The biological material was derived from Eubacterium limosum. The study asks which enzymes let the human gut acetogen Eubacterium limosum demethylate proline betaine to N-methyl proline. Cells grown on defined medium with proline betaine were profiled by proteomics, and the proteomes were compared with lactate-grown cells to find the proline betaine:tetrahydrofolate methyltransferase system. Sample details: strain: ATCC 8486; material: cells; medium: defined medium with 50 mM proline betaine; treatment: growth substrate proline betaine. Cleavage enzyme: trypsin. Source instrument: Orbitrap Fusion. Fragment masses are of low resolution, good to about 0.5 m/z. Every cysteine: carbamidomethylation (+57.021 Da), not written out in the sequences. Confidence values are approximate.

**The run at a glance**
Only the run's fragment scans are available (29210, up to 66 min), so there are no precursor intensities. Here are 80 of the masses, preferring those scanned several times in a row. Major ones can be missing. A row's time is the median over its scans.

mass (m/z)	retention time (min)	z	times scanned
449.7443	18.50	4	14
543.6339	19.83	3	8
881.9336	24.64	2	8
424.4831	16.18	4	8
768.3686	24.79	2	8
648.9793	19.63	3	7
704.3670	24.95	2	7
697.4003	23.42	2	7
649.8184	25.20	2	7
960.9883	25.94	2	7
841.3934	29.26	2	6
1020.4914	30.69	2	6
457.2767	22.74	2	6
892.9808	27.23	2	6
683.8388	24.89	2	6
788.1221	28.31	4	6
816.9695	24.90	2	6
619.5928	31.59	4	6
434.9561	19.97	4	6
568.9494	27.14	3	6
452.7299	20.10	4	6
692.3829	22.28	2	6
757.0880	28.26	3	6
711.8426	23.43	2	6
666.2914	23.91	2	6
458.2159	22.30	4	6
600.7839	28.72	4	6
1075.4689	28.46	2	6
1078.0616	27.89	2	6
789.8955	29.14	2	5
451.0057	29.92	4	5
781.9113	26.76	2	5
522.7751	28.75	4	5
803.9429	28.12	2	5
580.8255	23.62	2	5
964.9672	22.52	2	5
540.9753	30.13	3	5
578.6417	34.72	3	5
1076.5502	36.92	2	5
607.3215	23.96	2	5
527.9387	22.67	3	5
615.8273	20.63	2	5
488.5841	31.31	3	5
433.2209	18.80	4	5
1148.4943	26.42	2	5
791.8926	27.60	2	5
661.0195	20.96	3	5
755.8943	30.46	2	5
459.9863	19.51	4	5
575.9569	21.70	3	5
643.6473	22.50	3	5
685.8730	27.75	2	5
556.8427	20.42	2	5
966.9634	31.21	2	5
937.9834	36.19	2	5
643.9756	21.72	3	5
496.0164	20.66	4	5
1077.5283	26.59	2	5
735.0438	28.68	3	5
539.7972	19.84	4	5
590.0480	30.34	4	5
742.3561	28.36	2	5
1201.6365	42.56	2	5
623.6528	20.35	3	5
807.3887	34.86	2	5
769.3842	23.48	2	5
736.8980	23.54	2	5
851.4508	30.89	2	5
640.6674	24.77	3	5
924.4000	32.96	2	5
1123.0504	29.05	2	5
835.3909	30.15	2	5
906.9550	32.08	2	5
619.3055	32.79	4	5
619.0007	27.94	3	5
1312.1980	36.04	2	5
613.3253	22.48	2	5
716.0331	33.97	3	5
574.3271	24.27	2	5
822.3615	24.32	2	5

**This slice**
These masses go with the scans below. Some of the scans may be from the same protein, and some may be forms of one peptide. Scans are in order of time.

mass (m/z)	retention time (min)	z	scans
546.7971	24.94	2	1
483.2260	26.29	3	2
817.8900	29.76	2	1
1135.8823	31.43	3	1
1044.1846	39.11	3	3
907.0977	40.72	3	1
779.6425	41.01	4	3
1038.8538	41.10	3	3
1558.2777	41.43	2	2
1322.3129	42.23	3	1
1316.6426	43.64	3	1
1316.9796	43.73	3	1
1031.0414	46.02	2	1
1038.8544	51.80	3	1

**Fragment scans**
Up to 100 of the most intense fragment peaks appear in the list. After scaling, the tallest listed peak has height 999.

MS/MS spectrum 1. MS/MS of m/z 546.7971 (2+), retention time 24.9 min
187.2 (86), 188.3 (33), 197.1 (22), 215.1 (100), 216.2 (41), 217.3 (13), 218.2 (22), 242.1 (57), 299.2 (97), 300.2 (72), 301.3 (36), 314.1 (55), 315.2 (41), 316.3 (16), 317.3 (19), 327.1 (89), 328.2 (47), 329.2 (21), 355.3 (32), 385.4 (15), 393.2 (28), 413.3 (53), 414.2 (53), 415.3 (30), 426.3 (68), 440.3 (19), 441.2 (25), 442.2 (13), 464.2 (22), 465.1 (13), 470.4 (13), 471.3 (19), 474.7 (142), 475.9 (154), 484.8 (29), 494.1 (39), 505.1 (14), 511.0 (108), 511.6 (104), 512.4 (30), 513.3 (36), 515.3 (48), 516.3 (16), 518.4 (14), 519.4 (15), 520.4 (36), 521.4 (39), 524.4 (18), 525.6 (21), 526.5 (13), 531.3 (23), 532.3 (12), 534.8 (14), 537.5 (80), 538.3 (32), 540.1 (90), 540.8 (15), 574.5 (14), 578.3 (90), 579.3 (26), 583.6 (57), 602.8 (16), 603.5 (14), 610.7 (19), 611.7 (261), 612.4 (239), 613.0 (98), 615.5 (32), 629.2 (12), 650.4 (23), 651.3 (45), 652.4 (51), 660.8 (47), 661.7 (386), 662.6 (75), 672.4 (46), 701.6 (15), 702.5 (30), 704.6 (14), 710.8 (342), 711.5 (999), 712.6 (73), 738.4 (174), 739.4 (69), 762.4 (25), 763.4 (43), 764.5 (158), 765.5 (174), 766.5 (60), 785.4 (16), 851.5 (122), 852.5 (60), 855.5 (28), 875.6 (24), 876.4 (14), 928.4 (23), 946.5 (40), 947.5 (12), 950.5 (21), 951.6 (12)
Peptide call: AAVLCGGFVAK
Estimated confidence: 0.99
From: Farnesyl diphosphate synthase (B2M23_08985, A0AAC9W342)
Peak annotations:
218.2	y2 +AK
464.2	y4 +FV
521.4	y5 +G
578.3	y6 +G
738.4	y7 +C
851.5	y8 +L
950.5	y9 +V
475.9	y9(2+)
511.6	y10(2+) +A
242.1	b3 +AAV
355.3	b4 +L
515.3	b5 +C
875.6	b9
946.5	b10 +A
299.2	y3-H2O
928.4	b10-H2O
327.1	a4
516.3	b5 M+1
579.3	y6 M+1
739.4	y7 M+1
852.5	y8 M+1
876.4	b9 M+1
947.5	b10 M+1
951.6	y9 M+1

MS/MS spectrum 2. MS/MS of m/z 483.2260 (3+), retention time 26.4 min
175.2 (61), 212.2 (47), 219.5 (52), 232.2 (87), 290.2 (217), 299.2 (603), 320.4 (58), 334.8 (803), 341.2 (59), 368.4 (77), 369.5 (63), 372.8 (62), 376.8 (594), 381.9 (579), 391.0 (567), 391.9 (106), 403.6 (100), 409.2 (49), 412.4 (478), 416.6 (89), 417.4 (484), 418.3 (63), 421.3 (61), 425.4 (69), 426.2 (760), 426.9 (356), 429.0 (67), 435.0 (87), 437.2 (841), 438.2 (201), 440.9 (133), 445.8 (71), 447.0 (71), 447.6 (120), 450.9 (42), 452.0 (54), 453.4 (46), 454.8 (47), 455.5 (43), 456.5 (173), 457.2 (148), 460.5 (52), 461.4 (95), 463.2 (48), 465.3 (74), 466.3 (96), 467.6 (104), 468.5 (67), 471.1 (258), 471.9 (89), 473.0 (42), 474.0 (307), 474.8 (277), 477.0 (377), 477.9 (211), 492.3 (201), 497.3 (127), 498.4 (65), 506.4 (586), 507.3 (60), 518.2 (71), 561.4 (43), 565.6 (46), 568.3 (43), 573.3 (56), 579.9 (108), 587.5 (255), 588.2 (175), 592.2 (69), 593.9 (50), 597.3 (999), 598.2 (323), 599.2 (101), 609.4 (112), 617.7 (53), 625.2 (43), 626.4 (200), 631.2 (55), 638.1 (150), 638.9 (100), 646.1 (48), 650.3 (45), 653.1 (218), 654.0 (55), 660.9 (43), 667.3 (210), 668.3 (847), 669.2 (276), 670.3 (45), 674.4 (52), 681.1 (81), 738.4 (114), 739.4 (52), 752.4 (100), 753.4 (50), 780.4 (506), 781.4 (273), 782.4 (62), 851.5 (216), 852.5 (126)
Peptide call: ATDHELLACFDR
Estimated confidence: 0.99
From: Farnesyl diphosphate synthase (B2M23_08985, A0AAC9W342)
Peak annotations:
175.2	y1 +R
290.2	y2 +D
437.2	y3 +F
597.3	y4 +C
299.2	y4(2+)
668.3	y5 +A
667.3	b6
780.4	b7 +L
851.5	b8 +A
426.2	b8(2+)
506.4	b9(2+) +C
579.9	b10(2+) +F
650.3	y5-H2O
417.4	b8-H2O(2+)
497.3	b9-H2O(2+)
391.0	b7(2+) or y6(2+)
438.2	y3 M+1
598.2	y4 M+1
669.2	y5 M+1
852.5	b8 M+1

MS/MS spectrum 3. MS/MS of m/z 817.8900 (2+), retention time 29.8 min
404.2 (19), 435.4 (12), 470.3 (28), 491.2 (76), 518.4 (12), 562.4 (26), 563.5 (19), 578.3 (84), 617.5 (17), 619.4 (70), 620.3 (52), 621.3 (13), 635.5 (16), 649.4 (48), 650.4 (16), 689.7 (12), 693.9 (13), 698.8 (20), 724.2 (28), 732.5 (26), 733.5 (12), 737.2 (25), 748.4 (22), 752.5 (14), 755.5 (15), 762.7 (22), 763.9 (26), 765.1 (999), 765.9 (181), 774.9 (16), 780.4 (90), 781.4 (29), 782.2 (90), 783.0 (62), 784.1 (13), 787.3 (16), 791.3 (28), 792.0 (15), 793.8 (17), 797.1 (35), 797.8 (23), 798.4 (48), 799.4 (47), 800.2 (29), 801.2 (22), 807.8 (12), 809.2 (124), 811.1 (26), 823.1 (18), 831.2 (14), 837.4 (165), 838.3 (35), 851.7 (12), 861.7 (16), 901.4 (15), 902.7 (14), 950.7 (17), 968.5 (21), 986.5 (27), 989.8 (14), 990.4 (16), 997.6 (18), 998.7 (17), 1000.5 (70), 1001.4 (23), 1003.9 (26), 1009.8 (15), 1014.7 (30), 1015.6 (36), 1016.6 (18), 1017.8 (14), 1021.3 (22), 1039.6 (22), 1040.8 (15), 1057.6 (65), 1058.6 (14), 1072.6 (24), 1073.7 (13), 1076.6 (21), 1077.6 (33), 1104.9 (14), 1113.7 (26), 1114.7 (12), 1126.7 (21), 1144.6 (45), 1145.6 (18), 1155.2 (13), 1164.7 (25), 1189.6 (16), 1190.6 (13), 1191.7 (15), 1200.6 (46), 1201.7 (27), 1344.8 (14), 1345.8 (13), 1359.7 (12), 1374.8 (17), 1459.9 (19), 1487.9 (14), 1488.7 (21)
Peptide call: STFVSLYGMASSQEK
Estimated confidence: 0.99
From: Farnesyl diphosphate synthase (B2M23_08985, A0AAC9W342)
Peak annotations:
491.2	y4
578.3	y5 +S
649.4	y6 +A
780.4	y7 +M
837.4	y8 +G
1000.5	y9 +Y
1113.7	y10 +L
1200.6	y11 +S
798.4	b7
986.5	b9 +GM
1057.6	b10 +A
1144.6	b11 +S
1488.7	b14 +SQE
968.5	b9-H2O
1039.6	b10-H2O
809.2	parent-H2O(2+)
650.4	y6 M+1
781.4	y7 M+1
838.3	y8 M+1
1001.4	y9 M+1
1040.8	b10-H2O M+1
1058.6	b10 M+1
1114.7	y10 M+1
1145.6	b11 M+1
1201.7	y11 M+1

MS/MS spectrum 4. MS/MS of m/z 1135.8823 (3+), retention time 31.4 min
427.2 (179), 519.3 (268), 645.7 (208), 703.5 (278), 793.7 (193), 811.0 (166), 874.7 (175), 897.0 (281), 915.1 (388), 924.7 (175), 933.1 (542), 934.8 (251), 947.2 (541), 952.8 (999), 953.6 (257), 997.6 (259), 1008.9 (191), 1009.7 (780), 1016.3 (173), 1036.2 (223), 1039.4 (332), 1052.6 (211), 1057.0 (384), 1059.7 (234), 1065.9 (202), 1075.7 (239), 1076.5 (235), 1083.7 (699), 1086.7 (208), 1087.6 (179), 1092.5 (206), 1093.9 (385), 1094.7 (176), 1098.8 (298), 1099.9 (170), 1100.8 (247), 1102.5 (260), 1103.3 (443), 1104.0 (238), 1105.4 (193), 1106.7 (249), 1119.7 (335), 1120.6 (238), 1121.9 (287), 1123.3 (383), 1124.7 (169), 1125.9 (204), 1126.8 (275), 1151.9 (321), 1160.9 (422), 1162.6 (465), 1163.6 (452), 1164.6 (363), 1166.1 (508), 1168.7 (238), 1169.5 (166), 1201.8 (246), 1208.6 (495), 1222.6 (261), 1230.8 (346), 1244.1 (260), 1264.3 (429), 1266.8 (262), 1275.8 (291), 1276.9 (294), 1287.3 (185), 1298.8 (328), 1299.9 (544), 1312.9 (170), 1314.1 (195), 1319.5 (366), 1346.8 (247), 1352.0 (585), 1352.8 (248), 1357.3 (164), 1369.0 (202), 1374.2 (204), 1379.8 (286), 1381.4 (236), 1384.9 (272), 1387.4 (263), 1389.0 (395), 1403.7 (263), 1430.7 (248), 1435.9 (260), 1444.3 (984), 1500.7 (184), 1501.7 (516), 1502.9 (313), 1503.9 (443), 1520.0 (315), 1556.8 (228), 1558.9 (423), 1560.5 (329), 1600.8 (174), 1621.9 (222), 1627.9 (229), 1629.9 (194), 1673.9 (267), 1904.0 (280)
Peptide call: ALSYLAHSSGVNGMIGGQTGDILSENEAINEEK as its M+1 isotope
Estimated confidence: 0.65
Not ruled out: ALSYLAHSSGVN(deam)GMIGGQTGDILSENEAINEEK (0.30)
From: Farnesyl diphosphate synthase (B2M23_08985, A0AAC9W342)
Peak annotations, assuming the first:
519.3	y4
703.5	y6 +AI
1075.7	y9 +ENE
1162.6	y10 +S
1275.8	y11 +L
1389.0	y12 +I
1503.9	y13 +D
1904.0	y18
952.8	y18(2+)
1103.3	y21(2+) +GMI
1086.7	b11
1501.7	b15
1558.9	b16 +G
1287.3	b26(2+)
1352.0	b27(2+) +E
1387.4	b28(2+) +A
1629.9	b32(2+)
1384.9	y27-H2O(2+)
1065.9	b22(2+) or y20-H2O(2+)
1087.6	b11 M+1
1276.9	y11 M+1

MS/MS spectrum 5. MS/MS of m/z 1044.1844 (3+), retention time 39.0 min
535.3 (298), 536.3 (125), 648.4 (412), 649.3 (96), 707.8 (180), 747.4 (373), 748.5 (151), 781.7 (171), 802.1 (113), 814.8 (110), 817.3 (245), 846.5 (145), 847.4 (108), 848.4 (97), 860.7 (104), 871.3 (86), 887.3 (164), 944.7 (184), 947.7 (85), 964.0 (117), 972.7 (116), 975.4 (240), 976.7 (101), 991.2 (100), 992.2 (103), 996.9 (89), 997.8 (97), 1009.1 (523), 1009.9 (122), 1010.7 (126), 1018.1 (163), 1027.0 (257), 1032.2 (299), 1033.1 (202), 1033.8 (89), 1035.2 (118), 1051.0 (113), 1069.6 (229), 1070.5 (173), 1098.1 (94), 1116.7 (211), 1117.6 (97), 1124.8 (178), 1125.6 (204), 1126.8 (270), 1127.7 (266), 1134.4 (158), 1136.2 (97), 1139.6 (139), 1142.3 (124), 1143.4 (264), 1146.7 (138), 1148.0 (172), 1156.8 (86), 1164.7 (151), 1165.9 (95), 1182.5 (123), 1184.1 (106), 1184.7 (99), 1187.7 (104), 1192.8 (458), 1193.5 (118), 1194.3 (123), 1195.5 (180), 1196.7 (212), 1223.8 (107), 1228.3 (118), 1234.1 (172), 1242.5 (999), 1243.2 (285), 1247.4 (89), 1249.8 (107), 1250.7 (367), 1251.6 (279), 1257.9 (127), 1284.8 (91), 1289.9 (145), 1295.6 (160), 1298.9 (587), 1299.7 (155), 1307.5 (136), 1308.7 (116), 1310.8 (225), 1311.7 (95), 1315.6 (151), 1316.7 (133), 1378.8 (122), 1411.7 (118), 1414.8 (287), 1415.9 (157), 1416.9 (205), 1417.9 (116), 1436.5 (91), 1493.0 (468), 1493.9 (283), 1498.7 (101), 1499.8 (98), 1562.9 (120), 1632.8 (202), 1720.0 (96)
Peptide call: VGVIGAGTM(ox)GSGIAQVFASTDGYEVVLCDIK
Estimated confidence: 0.99
From: 3-hydroxybutyryl-CoA dehydrogenase (B2M23_01185, A0AAC9QR95)
Peak annotations:
535.3	y4
648.4	y5 +L
747.4	y6 +V
846.5	y7 +V
975.4	y8 +E
1195.5	y10 +GY
1310.8	y11 +D
1411.7	y12 +T
1498.7	y13 +S
972.7	y17(2+)
1116.7	b13
1187.7	b14 +A
1315.6	b15 +Q
1414.8	b16 +V
707.8	b16(2+)
781.7	b17(2+) +F
1632.8	b18 +A
1720.0	b19 +S
860.7	b19(2+)
1143.4	b24(2+)
1192.8	b25(2+) +V
1242.5	b26(2+) +V
1298.9	b27(2+) +L
1378.8	b28(2+) +C
1436.5	b29(2+) +D
1493.0	b30(2+) +I
536.3	y4 M+1
649.3	y5 M+1
748.5	y6 M+1
1117.6	b13 M+1
1311.7	y11 M+1
1316.7	b15 M+1
1415.9	b16 M+1
1499.8	y13 M+1

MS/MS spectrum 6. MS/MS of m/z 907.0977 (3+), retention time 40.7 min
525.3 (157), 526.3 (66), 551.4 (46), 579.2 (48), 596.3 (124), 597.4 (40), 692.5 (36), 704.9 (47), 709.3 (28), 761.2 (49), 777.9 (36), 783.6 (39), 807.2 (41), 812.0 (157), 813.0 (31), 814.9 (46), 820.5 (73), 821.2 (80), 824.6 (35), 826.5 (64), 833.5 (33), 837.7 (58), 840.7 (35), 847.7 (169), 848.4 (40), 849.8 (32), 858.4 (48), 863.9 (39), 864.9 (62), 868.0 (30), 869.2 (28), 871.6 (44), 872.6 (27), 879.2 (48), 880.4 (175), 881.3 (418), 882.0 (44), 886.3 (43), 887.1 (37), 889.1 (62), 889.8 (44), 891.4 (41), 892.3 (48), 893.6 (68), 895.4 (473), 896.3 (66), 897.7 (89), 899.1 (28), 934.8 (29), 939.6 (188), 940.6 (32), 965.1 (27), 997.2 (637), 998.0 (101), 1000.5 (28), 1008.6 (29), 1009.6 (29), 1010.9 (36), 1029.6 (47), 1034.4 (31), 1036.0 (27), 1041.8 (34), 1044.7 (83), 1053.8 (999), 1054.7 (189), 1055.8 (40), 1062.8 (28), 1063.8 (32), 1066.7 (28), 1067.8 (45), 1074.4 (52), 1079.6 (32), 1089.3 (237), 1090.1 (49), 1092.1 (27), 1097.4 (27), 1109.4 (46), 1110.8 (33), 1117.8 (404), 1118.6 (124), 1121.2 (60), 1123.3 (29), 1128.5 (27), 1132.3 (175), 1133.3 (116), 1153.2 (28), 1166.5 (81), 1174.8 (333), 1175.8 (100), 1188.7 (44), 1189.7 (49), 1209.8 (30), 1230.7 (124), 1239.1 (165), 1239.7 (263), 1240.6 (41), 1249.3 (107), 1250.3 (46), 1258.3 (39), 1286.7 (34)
Peptide call: ELENGALDALATIDHDTSFLEDMAK
Estimated confidence: 0.99
From: Farnesyl diphosphate synthase (B2M23_08985, A0AAC9W342)
Peak annotations:
812.0	y14(2+)
847.7	y15(2+) +A
939.6	y17(2+) +AL
997.2	y18(2+) +D
1053.8	y19(2+) +L
1089.3	y20(2+) +A
1117.8	y21(2+) +G
1174.8	y22(2+) +N
1239.1	y23(2+) +E
1044.7	y19-H2O(2+)
525.3	b5-H2O
596.3	b6-H2O
881.3	b17-H2O(2+)
526.3	b5-H2O M+1
597.4	b6-H2O M+1

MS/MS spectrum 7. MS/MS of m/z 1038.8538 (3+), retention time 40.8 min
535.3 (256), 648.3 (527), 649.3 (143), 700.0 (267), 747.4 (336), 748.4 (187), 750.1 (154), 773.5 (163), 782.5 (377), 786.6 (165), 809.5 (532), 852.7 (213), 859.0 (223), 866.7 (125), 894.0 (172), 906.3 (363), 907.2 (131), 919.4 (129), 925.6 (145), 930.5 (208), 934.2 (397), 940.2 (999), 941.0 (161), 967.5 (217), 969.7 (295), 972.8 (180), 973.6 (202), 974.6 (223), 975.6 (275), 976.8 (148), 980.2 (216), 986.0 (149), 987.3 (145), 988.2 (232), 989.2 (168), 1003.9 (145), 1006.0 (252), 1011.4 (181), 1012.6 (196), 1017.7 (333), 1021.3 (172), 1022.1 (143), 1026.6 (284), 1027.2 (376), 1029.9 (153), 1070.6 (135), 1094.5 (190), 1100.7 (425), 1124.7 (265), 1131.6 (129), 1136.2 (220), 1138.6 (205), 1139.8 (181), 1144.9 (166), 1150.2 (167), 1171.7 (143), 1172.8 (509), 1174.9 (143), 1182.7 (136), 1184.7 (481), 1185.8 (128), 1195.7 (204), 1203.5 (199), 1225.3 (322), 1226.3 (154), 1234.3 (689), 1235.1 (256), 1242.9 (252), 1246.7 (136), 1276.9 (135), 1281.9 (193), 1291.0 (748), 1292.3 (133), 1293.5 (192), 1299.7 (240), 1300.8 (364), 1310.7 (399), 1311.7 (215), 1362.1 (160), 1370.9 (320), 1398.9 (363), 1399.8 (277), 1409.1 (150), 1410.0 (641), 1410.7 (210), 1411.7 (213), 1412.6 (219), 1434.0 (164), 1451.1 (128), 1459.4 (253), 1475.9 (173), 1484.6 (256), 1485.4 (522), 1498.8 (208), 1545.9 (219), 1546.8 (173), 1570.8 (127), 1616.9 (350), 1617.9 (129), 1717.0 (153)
Relative to scan 5, this peptide measures about 15.99 Da lighter. Shared peaks include that scan's y5, y6, y8, y10, y11, y12, y13 and y17(2+). Moved by the same mass, divided by the ion's charge: scan 5's b13 to 1100.7, b14 to 1171.7, b15 to 1299.7, b16 to 1398.9, b16(2+) to 700.0.
Peptide call: VGVIGAGTMGSGIAQVFASTDGYEVVLCDIK
Estimated confidence: 0.99
From: 3-hydroxybutyryl-CoA dehydrogenase (B2M23_01185, A0AAC9QR95)
Peak annotations:
535.3	y4
648.3	y5 +L
747.4	y6 +V
975.6	y8 +EV
1138.6	y9 +Y
1195.7	y10 +G
1310.7	y11 +D
1411.7	y12 +T
1498.8	y13 +S
750.1	y13(2+)
1717.0	y15 +FA
859.0	y15(2+)
972.8	y17(2+) +QV
930.5	b11
1100.7	b13 +GI
1171.7	b14 +A
1299.7	b15 +Q
1398.9	b16 +V
700.0	b16(2+)
1545.9	b17 +F
773.5	b17(2+)
1616.9	b18 +A
852.7	b19(2+) +S
1070.6	b23(2+)
1184.7	b25(2+) +EV
1234.3	b26(2+) +V
1291.0	b27(2+) +L
1370.9	b28(2+) +C
894.0	b20-H2O(2+)
980.2	b22-H2O(2+)
1225.3	b26-H2O(2+)
1475.9	b30-H2O(2+)
649.3	y5 M+1
748.4	y6 M+1
1139.8	y9 M+1
1311.7	y11 M+1
1399.8	b16 M+1
1412.6	y12 M+1
1546.8	b17 M+1
1617.9	b18 M+1

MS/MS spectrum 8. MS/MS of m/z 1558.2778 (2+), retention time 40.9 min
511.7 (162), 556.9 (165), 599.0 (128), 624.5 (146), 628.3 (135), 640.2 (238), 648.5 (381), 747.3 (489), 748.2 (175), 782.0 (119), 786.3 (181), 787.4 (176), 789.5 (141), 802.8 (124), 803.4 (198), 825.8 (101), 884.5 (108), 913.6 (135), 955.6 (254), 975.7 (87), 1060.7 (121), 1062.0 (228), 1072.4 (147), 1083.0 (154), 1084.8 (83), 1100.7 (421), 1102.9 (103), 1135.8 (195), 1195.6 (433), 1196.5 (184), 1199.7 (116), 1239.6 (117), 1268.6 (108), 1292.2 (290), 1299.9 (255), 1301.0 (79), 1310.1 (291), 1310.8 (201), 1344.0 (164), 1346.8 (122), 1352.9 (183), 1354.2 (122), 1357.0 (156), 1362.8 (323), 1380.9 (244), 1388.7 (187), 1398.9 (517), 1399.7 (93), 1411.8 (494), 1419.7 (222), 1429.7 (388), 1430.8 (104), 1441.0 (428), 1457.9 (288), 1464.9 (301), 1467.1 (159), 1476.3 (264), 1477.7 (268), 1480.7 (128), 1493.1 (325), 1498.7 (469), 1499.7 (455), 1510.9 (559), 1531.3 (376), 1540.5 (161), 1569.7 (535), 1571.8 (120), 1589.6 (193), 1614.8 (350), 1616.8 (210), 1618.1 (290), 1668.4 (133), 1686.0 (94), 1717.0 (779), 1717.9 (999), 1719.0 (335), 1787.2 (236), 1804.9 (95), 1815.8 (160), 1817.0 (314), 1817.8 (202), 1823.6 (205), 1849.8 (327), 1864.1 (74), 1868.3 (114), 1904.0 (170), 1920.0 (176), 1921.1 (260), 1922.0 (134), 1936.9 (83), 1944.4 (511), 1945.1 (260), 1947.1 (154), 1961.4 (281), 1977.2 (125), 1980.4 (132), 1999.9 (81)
Peptide call: VGVIGAGTMGSGIAQVFASTDGYEVVLCDIK as its M+1 isotope
Estimated confidence: 0.99
From: 3-hydroxybutyryl-CoA dehydrogenase (B2M23_01185, A0AAC9QR95)
Peak annotations:
648.5	y5
747.3	y6 +V
975.7	y8 +EV
1195.6	y10 +GY
1310.8	y11 +D
1411.8	y12 +T
1498.7	y13 +S
1569.7	y14 +A
1717.0	y15 +F
1815.8	y16 +V
1944.4	y17 +Q
786.3	b9
1100.7	b13
1299.9	b15 +AQ
1398.9	b16 +V
1616.8	b18 +FA
1804.9	b20 +ST
1920.0	b21 +D
1977.2	b22 +G
1480.7	y13-H2O
1380.9	b16-H2O
1686.0	b19-H2O
748.2	y6 M+1
1196.5	y10 M+1
1301.0	b15 M+1
1399.7	b16 M+1
1499.7	y13 M+1
1717.9	y15 M+1

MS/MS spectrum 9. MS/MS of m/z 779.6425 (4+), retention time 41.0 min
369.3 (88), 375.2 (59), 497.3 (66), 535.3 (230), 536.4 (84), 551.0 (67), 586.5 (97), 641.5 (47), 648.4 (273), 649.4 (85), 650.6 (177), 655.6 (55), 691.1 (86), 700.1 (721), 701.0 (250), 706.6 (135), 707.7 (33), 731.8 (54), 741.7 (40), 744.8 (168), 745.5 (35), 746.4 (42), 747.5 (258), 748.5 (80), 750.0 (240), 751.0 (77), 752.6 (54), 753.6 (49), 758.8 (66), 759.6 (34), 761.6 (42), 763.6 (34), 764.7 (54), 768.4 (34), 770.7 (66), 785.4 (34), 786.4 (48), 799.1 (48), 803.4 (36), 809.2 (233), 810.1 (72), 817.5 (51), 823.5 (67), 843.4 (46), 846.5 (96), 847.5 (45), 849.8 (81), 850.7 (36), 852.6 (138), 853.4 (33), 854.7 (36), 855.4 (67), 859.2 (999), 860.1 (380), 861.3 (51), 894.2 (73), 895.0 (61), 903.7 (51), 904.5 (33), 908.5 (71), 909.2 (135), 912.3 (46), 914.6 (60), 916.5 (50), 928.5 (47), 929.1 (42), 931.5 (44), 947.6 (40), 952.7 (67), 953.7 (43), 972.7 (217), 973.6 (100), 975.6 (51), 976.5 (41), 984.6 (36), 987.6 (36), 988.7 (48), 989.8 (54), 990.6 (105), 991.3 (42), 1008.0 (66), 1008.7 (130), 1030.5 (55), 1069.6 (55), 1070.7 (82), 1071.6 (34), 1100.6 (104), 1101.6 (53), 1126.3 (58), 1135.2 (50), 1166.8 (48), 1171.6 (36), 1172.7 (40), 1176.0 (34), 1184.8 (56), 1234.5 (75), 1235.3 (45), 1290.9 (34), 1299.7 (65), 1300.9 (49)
Peptide call: VGVIGAGTMGSGIAQVFASTDGYEVVLCDIK as its M+1 isotope
Estimated confidence: 0.99
From: 3-hydroxybutyryl-CoA dehydrogenase (B2M23_01185, A0AAC9QR95)
Peak annotations:
375.2	y3 +DIK
535.3	y4 +C
648.4	y5 +L
747.5	y6 +V
846.5	y7 +V
975.6	y8 +E
706.6	y12(2+)
750.0	y13(2+) +S
859.2	y15(2+) +FA
908.5	y16(2+) +V
972.7	y17(2+) +Q
369.3	b4
497.3	b6 +GA
786.4	b9 +GTM
987.6	b12 +GSG
1100.6	b13 +I
1171.6	b14 +A
586.5	b14(2+)
1299.7	b15 +Q
650.6	b15(2+)
700.1	b16(2+) +V
809.2	b18(2+) +FA
852.6	b19(2+) +S
1070.7	b23(2+)
768.4	b9-H2O
691.1	b16-H2O(2+)
649.4	y5 M+1
748.5	y6 M+1
847.5	y7 M+1
976.5	y8 M+1
1101.6	b13 M+1
1300.9	b15 M+1

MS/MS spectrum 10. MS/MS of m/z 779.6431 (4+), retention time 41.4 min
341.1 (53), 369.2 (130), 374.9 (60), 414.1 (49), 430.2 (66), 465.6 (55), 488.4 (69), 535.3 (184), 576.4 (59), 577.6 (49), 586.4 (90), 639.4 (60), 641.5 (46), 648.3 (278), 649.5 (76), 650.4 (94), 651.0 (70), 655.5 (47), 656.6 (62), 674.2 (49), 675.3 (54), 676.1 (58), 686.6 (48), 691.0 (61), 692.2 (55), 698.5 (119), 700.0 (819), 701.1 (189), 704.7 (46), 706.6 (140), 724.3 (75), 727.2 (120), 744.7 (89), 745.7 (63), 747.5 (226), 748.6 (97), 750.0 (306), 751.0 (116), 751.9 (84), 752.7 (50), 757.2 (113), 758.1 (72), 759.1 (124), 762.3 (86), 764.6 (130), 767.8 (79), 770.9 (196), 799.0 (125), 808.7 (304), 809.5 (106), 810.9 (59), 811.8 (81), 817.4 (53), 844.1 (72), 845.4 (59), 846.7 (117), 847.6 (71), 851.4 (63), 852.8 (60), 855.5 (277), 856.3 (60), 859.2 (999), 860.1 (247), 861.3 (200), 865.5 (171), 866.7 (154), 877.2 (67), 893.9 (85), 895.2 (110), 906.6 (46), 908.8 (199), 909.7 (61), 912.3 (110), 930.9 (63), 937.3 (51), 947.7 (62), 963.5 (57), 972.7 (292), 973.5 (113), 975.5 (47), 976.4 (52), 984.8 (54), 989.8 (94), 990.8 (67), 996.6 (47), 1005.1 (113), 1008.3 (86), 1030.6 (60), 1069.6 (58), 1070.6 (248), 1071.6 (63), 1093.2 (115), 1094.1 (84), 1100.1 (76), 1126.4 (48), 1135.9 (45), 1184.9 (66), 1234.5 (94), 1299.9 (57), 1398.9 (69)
Peptide call: VGVIGAGTMGSGIAQVFASTDGYEVVLCDIK as its M+1 isotope
Estimated confidence: 0.99
From: 3-hydroxybutyryl-CoA dehydrogenase (B2M23_01185, A0AAC9QR95)
Peak annotations:
535.3	y4
648.3	y5 +L
747.5	y6 +V
975.5	y8 +EV
706.6	y12(2+)
750.0	y13(2+) +S
859.2	y15(2+) +FA
908.8	y16(2+) +V
972.7	y17(2+) +Q
1008.3	y18(2+) +A
1093.2	y20(2+) +GI
369.2	b4
655.5	b8
586.4	b14(2+)
650.4	b15(2+) +Q
1398.9	b16 +V
700.0	b16(2+)
808.7	b18(2+) +FA
1070.6	b23(2+)
764.6	b17-H2O(2+)
649.5	y5 M+1
748.6	y6 M+1

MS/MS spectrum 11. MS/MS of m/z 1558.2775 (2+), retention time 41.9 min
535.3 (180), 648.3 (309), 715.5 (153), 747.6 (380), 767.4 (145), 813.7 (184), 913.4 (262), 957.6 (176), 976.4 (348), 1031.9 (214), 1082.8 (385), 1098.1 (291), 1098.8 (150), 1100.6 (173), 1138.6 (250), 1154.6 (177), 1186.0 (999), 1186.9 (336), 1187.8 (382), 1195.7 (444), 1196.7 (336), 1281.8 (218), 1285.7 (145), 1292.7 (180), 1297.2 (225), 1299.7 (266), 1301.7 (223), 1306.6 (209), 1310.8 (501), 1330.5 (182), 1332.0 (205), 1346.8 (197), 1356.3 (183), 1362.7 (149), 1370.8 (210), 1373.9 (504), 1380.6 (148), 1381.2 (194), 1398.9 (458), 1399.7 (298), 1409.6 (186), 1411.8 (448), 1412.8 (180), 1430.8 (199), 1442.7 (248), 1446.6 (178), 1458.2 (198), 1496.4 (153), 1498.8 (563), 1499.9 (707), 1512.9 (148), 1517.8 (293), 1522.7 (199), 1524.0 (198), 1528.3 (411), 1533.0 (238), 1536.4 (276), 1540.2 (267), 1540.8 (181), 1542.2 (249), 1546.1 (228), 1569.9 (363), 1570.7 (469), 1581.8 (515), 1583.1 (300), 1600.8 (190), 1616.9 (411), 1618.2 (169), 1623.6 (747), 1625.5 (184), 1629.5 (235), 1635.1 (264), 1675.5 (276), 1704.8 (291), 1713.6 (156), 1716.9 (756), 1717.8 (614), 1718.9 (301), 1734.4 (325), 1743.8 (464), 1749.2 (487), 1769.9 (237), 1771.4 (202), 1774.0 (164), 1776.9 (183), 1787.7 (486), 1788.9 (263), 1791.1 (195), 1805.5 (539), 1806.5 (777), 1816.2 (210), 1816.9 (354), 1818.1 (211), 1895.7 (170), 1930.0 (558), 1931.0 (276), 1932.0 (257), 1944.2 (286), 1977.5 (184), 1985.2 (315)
Peptide call: VGVIGAGTMGSGIAQVFASTDGYEVVLCDIK as its M+1 isotope
Estimated confidence: 0.90
From: 3-hydroxybutyryl-CoA dehydrogenase (B2M23_01185, A0AAC9QR95)
Peak annotations:
535.3	y4
648.3	y5 +L
747.6	y6 +V
1138.6	y9 +YEV
1195.7	y10 +G
1310.8	y11 +D
1411.8	y12 +T
1498.8	y13 +S
1569.9	y14 +A
1716.9	y15 +F
1944.2	y17 +QV
1373.9	y27(2+)
1100.6	b13
1299.7	b15 +AQ
1398.9	b16 +V
1616.9	b18 +FA
957.6	y8-H2O
1292.7	y11-H2O
1281.8	b15-H2O
1196.7	y10 M+1
1399.7	b16 M+1
1412.8	y12 M+1
1717.8	y15 M+1

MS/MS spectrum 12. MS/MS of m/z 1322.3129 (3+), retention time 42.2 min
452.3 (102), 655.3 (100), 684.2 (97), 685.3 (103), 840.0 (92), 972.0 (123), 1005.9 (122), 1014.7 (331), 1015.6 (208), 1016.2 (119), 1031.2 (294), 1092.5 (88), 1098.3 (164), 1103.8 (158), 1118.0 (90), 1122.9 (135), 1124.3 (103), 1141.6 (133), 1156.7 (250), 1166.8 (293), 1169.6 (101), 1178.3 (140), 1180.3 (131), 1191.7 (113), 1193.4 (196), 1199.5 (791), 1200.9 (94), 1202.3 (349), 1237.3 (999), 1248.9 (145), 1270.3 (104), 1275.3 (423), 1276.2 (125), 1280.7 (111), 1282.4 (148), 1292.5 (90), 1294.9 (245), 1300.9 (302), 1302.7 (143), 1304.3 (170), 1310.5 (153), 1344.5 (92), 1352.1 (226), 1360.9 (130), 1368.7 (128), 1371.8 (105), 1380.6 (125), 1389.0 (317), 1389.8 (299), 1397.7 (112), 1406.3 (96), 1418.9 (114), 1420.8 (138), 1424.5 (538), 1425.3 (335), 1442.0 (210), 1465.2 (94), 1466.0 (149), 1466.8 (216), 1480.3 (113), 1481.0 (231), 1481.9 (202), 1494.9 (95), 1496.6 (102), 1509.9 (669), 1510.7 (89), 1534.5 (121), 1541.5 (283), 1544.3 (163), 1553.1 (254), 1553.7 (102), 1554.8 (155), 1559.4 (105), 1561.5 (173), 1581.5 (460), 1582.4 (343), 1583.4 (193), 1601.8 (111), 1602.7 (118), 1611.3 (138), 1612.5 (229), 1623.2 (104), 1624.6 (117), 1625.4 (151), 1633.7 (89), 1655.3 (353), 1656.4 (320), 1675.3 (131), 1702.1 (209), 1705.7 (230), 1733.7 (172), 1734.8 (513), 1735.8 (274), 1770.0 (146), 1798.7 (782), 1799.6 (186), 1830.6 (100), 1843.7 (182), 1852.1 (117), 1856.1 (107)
Peptide call: VGVIGAGTM(ox)GSGIAQVFASTDGYEVVLCDIKQ(deam)EFADGGK as its M+1 isotope
Estimated confidence: 0.65
Not ruled out: VGVIGAGTM(ox)GSGIAQVFASTDGYEVVLCDIKQEFADGGK as its M+2 isotope (0.15); VGVIGAGTM(ox)GSGIAQ(deam)VFASTDGYEVVLCDIKQEFADGGK as its M+1 isotope (0.10)
From: 3-hydroxybutyryl-CoA dehydrogenase (B2M23_01185, A0AAC9QR95)
Peak annotations, assuming the first:
1368.7	y12
1166.8	y21(2+)
1202.3	y22(2+) +A
1275.3	y23(2+) +F
1389.0	y25(2+) +QV
1424.5	y26(2+) +A
1509.9	y28(2+) +GI
1553.7	y29(2+) +S
1581.5	y30(2+) +G
1655.3	y31(2+) +M(ox)
1705.7	y32(2+) +T
1770.0	y34(2+) +AG
1798.7	y35(2+) +G
1199.5	y35(3+)
1237.3	y36(3+) +I
655.3	b8
1169.6	b14-H2O
1397.7	b16-NH3
1612.5	b32-H2O(2+)

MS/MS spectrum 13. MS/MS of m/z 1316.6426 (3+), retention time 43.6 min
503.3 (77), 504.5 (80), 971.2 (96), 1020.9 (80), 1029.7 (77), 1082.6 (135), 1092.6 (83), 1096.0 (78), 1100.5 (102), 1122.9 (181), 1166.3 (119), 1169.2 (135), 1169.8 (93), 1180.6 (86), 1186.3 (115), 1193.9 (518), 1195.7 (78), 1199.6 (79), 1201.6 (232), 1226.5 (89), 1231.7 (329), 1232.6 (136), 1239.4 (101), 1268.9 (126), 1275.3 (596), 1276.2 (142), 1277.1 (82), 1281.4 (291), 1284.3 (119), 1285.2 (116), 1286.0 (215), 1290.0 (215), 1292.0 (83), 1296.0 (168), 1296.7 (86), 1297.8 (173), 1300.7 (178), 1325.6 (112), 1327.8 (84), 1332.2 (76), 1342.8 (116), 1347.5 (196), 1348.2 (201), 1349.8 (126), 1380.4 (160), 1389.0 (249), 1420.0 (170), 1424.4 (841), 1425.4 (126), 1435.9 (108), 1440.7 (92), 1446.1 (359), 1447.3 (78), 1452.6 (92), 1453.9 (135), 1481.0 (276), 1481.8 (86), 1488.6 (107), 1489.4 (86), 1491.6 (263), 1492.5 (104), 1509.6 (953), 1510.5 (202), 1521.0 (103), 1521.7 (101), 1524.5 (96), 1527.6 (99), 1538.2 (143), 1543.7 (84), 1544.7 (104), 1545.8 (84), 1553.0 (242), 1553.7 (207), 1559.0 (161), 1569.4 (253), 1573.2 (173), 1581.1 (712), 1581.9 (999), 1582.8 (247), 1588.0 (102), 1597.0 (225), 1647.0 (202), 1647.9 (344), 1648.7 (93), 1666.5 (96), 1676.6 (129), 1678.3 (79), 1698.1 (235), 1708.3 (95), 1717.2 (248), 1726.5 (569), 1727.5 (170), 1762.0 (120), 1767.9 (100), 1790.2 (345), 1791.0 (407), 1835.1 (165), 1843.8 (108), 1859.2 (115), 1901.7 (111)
Peptide call: VGVIGAGTMGSGIAQVFASTDGYEVVLCDIKQ(deam)EFADGGK
Estimated confidence: 0.45
Not ruled out: VGVIGAGTMGSGIAQ(deam)VFASTDGYEVVLCDIKQEFADGGK (0.20); VGVIGAGTMGSGIAQVFASTDGYEVVLCDIKQEFADGGK as its M+1 isotope (0.10)
From: 3-hydroxybutyryl-CoA dehydrogenase (B2M23_01185, A0AAC9QR95), if the peptide is right
Peak annotations, assuming the first:
1122.9	y20(2+)
1275.3	y23(2+) +FAS
1325.6	y24(2+) +V
1424.4	y26(2+) +AQ
1509.6	y28(2+) +GI
1581.9	y30(2+) +GS
1698.1	y32(2+) +TM
1726.5	y33(2+) +G
1762.0	y34(2+) +A
1790.2	y35(2+) +G
1193.9	y35(3+)
1231.7	y36(3+) +I
1100.5	b13
1901.7	b38(2+)
1082.6	b13-H2O

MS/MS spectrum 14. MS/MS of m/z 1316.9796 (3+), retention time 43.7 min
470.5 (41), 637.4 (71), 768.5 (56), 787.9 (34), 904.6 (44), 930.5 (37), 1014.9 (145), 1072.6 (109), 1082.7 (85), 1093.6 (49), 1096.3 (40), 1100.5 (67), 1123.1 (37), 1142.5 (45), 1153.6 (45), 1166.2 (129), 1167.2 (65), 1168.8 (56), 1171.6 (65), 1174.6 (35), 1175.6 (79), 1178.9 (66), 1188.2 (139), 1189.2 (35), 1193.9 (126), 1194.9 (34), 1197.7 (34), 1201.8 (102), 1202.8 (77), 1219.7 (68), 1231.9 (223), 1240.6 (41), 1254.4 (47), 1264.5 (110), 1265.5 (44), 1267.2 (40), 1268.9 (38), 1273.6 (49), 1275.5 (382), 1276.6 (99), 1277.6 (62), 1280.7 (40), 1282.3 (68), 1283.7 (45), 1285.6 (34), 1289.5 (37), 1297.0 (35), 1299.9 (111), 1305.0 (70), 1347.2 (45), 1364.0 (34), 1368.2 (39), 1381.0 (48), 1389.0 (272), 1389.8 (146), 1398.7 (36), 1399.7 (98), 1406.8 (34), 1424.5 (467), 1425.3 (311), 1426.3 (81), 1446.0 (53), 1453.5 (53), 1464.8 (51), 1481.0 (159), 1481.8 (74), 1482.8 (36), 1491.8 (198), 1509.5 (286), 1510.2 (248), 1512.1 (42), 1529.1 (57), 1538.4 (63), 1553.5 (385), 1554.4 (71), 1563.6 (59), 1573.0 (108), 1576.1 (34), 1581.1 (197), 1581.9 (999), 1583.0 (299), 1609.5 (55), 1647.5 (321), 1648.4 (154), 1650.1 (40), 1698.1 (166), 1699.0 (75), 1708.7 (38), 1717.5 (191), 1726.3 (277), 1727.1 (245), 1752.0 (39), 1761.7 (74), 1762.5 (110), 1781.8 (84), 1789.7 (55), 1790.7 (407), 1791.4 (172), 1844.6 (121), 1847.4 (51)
Peptide call: VGVIGAGTMGSGIAQVFASTDGYEVVLCDIKQ(deam)EFADGGK as its M+1 isotope
Estimated confidence: 0.90
From: 3-hydroxybutyryl-CoA dehydrogenase (B2M23_01185, A0AAC9QR95)
Peak annotations:
1093.6	y10
1014.9	y18(2+)
1123.1	y20(2+) +TD
1201.8	y22(2+) +AS
1275.5	y23(2+) +F
1389.0	y25(2+) +QV
1424.5	y26(2+) +A
1481.0	y27(2+) +I
1509.5	y28(2+) +G
1553.5	y29(2+) +S
1581.9	y30(2+) +G
1647.5	y31(2+) +M
1698.1	y32(2+) +T
1726.3	y33(2+) +G
1761.7	y34(2+) +A
1790.7	y35(2+) +G
1231.9	y36(3+) +I
930.5	b11
1100.5	b13 +GI
1171.6	b14 +A
1299.9	b15 +Q
1398.7	b16 +V
1844.6	b36(2+)
1573.0	y30-H2O(2+)
1717.5	y33-H2O(2+)
637.4	b8-H2O
768.5	b9-H2O
1082.7	b13-H2O
1153.6	b14-H2O
1072.6	y19(2+) or a13
1193.9	y35(3+) or y22-NH3(2+)

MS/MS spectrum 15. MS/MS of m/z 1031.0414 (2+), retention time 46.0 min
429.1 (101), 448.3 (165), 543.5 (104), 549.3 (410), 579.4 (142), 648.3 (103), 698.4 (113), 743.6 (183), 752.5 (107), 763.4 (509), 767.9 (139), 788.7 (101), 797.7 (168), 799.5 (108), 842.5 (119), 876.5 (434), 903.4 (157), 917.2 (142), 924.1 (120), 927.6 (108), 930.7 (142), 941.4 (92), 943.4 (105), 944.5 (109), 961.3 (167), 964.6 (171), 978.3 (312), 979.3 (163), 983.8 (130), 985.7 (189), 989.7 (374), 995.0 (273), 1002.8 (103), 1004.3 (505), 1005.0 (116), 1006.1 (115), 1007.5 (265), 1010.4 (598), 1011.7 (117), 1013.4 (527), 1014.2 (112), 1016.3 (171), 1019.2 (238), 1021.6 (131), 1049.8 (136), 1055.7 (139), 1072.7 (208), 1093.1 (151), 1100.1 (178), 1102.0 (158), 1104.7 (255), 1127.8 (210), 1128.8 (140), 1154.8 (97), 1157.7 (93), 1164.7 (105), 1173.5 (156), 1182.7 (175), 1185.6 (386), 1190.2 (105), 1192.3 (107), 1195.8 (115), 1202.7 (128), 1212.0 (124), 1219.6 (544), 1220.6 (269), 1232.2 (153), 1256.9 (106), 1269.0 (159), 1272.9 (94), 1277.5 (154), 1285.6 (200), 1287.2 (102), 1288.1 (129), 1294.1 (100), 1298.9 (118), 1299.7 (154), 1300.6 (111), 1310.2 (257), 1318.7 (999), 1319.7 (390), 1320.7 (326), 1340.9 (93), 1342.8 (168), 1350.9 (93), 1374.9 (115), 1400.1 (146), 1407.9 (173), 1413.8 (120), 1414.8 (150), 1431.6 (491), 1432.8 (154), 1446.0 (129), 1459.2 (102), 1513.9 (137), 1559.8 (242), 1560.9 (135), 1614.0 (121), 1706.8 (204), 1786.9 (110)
Peptide call: IGLAFQIVDDILDVTGDEK
Estimated confidence: 0.99
From: Farnesyl diphosphate synthase (B2M23_08985, A0AAC9W342)
Peak annotations:
448.3	y4
549.3	y5 +T
648.3	y6 +V
763.4	y7 +D
876.5	y8 +L
989.7	y9 +I
1104.7	y10 +D
1219.6	y11 +D
1318.7	y12 +V
1431.6	y13 +I
1559.8	y14 +Q
1706.8	y15 +F
743.6	b7
842.5	b8 +V
1072.7	b10 +DD
1185.6	b11 +I
1298.9	b12 +L
1413.8	b13 +D
1614.0	b15 +VT
1055.7	b10-NH3
1220.6	y11 M+1
1319.7	y12 M+1
1432.8	y13 M+1
1560.9	y14 M+1

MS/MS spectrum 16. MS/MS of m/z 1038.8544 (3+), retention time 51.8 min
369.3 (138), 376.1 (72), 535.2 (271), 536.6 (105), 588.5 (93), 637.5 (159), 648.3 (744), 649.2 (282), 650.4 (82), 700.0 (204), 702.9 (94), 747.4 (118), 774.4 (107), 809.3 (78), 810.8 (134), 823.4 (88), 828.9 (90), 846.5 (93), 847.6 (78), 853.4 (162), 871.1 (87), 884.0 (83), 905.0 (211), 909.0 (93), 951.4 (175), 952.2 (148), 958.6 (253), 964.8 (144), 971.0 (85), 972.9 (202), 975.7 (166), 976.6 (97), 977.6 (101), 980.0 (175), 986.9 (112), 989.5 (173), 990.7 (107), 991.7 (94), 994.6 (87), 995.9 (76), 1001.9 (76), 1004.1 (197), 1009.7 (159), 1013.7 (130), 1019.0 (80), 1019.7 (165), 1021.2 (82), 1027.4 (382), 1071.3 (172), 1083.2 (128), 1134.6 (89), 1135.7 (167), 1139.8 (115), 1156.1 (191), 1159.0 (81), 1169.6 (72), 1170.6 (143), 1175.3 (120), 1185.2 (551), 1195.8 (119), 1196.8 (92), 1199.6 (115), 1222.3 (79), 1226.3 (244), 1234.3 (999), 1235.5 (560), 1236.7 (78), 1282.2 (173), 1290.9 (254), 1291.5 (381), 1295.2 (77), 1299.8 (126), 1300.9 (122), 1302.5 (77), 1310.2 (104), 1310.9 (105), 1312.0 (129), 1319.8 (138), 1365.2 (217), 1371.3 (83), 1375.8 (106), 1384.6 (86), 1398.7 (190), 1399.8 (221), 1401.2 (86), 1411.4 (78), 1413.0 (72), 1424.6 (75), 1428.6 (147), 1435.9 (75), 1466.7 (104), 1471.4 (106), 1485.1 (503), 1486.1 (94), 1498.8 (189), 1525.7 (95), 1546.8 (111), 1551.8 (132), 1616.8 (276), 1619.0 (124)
Same precursor as scan 7, but 11 min later. Shared peaks include that scan's b16(2+), b18, b26(2+), b27(2+), y4, y5, y6 and y13.
Peptide call: VGVIGAGTMGSGIAQVFASTDGYEVVLCDIK
Estimated confidence: 0.90
From: 3-hydroxybutyryl-CoA dehydrogenase (B2M23_01185, A0AAC9QR95)
Peak annotations:
535.2	y4
648.3	y5 +L
747.4	y6 +V
846.5	y7 +V
1498.8	y13
369.3	b4
1398.7	b16
700.0	b16(2+)
1616.8	b18 +FA
1234.3	b26(2+)
1290.9	b27(2+) +L
1428.6	b29(2+) +CD
1485.1	b30(2+) +I
951.4	b21-H2O(2+)
649.2	y5 M+1

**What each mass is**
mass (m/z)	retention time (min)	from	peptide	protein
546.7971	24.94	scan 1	AAVLCGGFVAK	Farnesyl diphosphate synthase (A0AAC9W342)
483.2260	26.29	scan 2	ATDHELLACFDR	Farnesyl diphosphate synthase (A0AAC9W342)
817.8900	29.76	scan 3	STFVSLYGMASSQEK	Farnesyl diphosphate synthase (A0AAC9W342)
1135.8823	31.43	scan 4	ALSYLAHSSGVNGMIGGQTGDILSENEAINEEK as its M+1 isotope (uncertain)	Farnesyl diphosphate synthase (A0AAC9W342)
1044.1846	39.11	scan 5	VGVIGAGTM(ox)GSGIAQVFASTDGYEVVLCDIK	3-hydroxybutyryl-CoA dehydrogenase (A0AAC9QR95)
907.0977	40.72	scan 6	ELENGALDALATIDHDTSFLEDMAK	Farnesyl diphosphate synthase (A0AAC9W342)
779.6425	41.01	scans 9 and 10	VGVIGAGTMGSGIAQVFASTDGYEVVLCDIK as its M+1 isotope	3-hydroxybutyryl-CoA dehydrogenase (A0AAC9QR95)
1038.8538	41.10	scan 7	VGVIGAGTMGSGIAQVFASTDGYEVVLCDIK	3-hydroxybutyryl-CoA dehydrogenase (A0AAC9QR95)
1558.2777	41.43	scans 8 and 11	VGVIGAGTMGSGIAQVFASTDGYEVVLCDIK as its M+1 isotope	3-hydroxybutyryl-CoA dehydrogenase (A0AAC9QR95)
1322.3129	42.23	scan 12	VGVIGAGTM(ox)GSGIAQVFASTDGYEVVLCDIKQ(deam)EFADGGK as its M+1 isotope (uncertain)	3-hydroxybutyryl-CoA dehydrogenase (A0AAC9QR95)
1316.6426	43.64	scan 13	VGVIGAGTMGSGIAQVFASTDGYEVVLCDIKQ(deam)EFADGGK (only a guess)	3-hydroxybutyryl-CoA dehydrogenase (A0AAC9QR95), if the peptide is right
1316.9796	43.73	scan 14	VGVIGAGTMGSGIAQVFASTDGYEVVLCDIKQ(deam)EFADGGK as its M+1 isotope	3-hydroxybutyryl-CoA dehydrogenase (A0AAC9QR95)
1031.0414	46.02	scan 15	IGLAFQIVDDILDVTGDEK	Farnesyl diphosphate synthase (A0AAC9W342)
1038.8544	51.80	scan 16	VGVIGAGTMGSGIAQVFASTDGYEVVLCDIK	3-hydroxybutyryl-CoA dehydrogenase (A0AAC9QR95)

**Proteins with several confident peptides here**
- Scans 1, 2, 3, 4, 6 and 15: 6 peptides of Farnesyl diphosphate synthase (B2M23_08985, A0AAC9W342). These scans cover residues 14-25, 143-175, 190-200, 216-234, 249-263 and 266-290 of its 297 residues.
- Scans 5, 7, 8, 9, 10, 11, 12, 14 and 16: 2 peptides of 3-hydroxybutyryl-CoA dehydrogenase (B2M23_01185, A0AAC9QR95). These scans cover residues 3-41 of its 279 residues. Scan 13 may belong here too.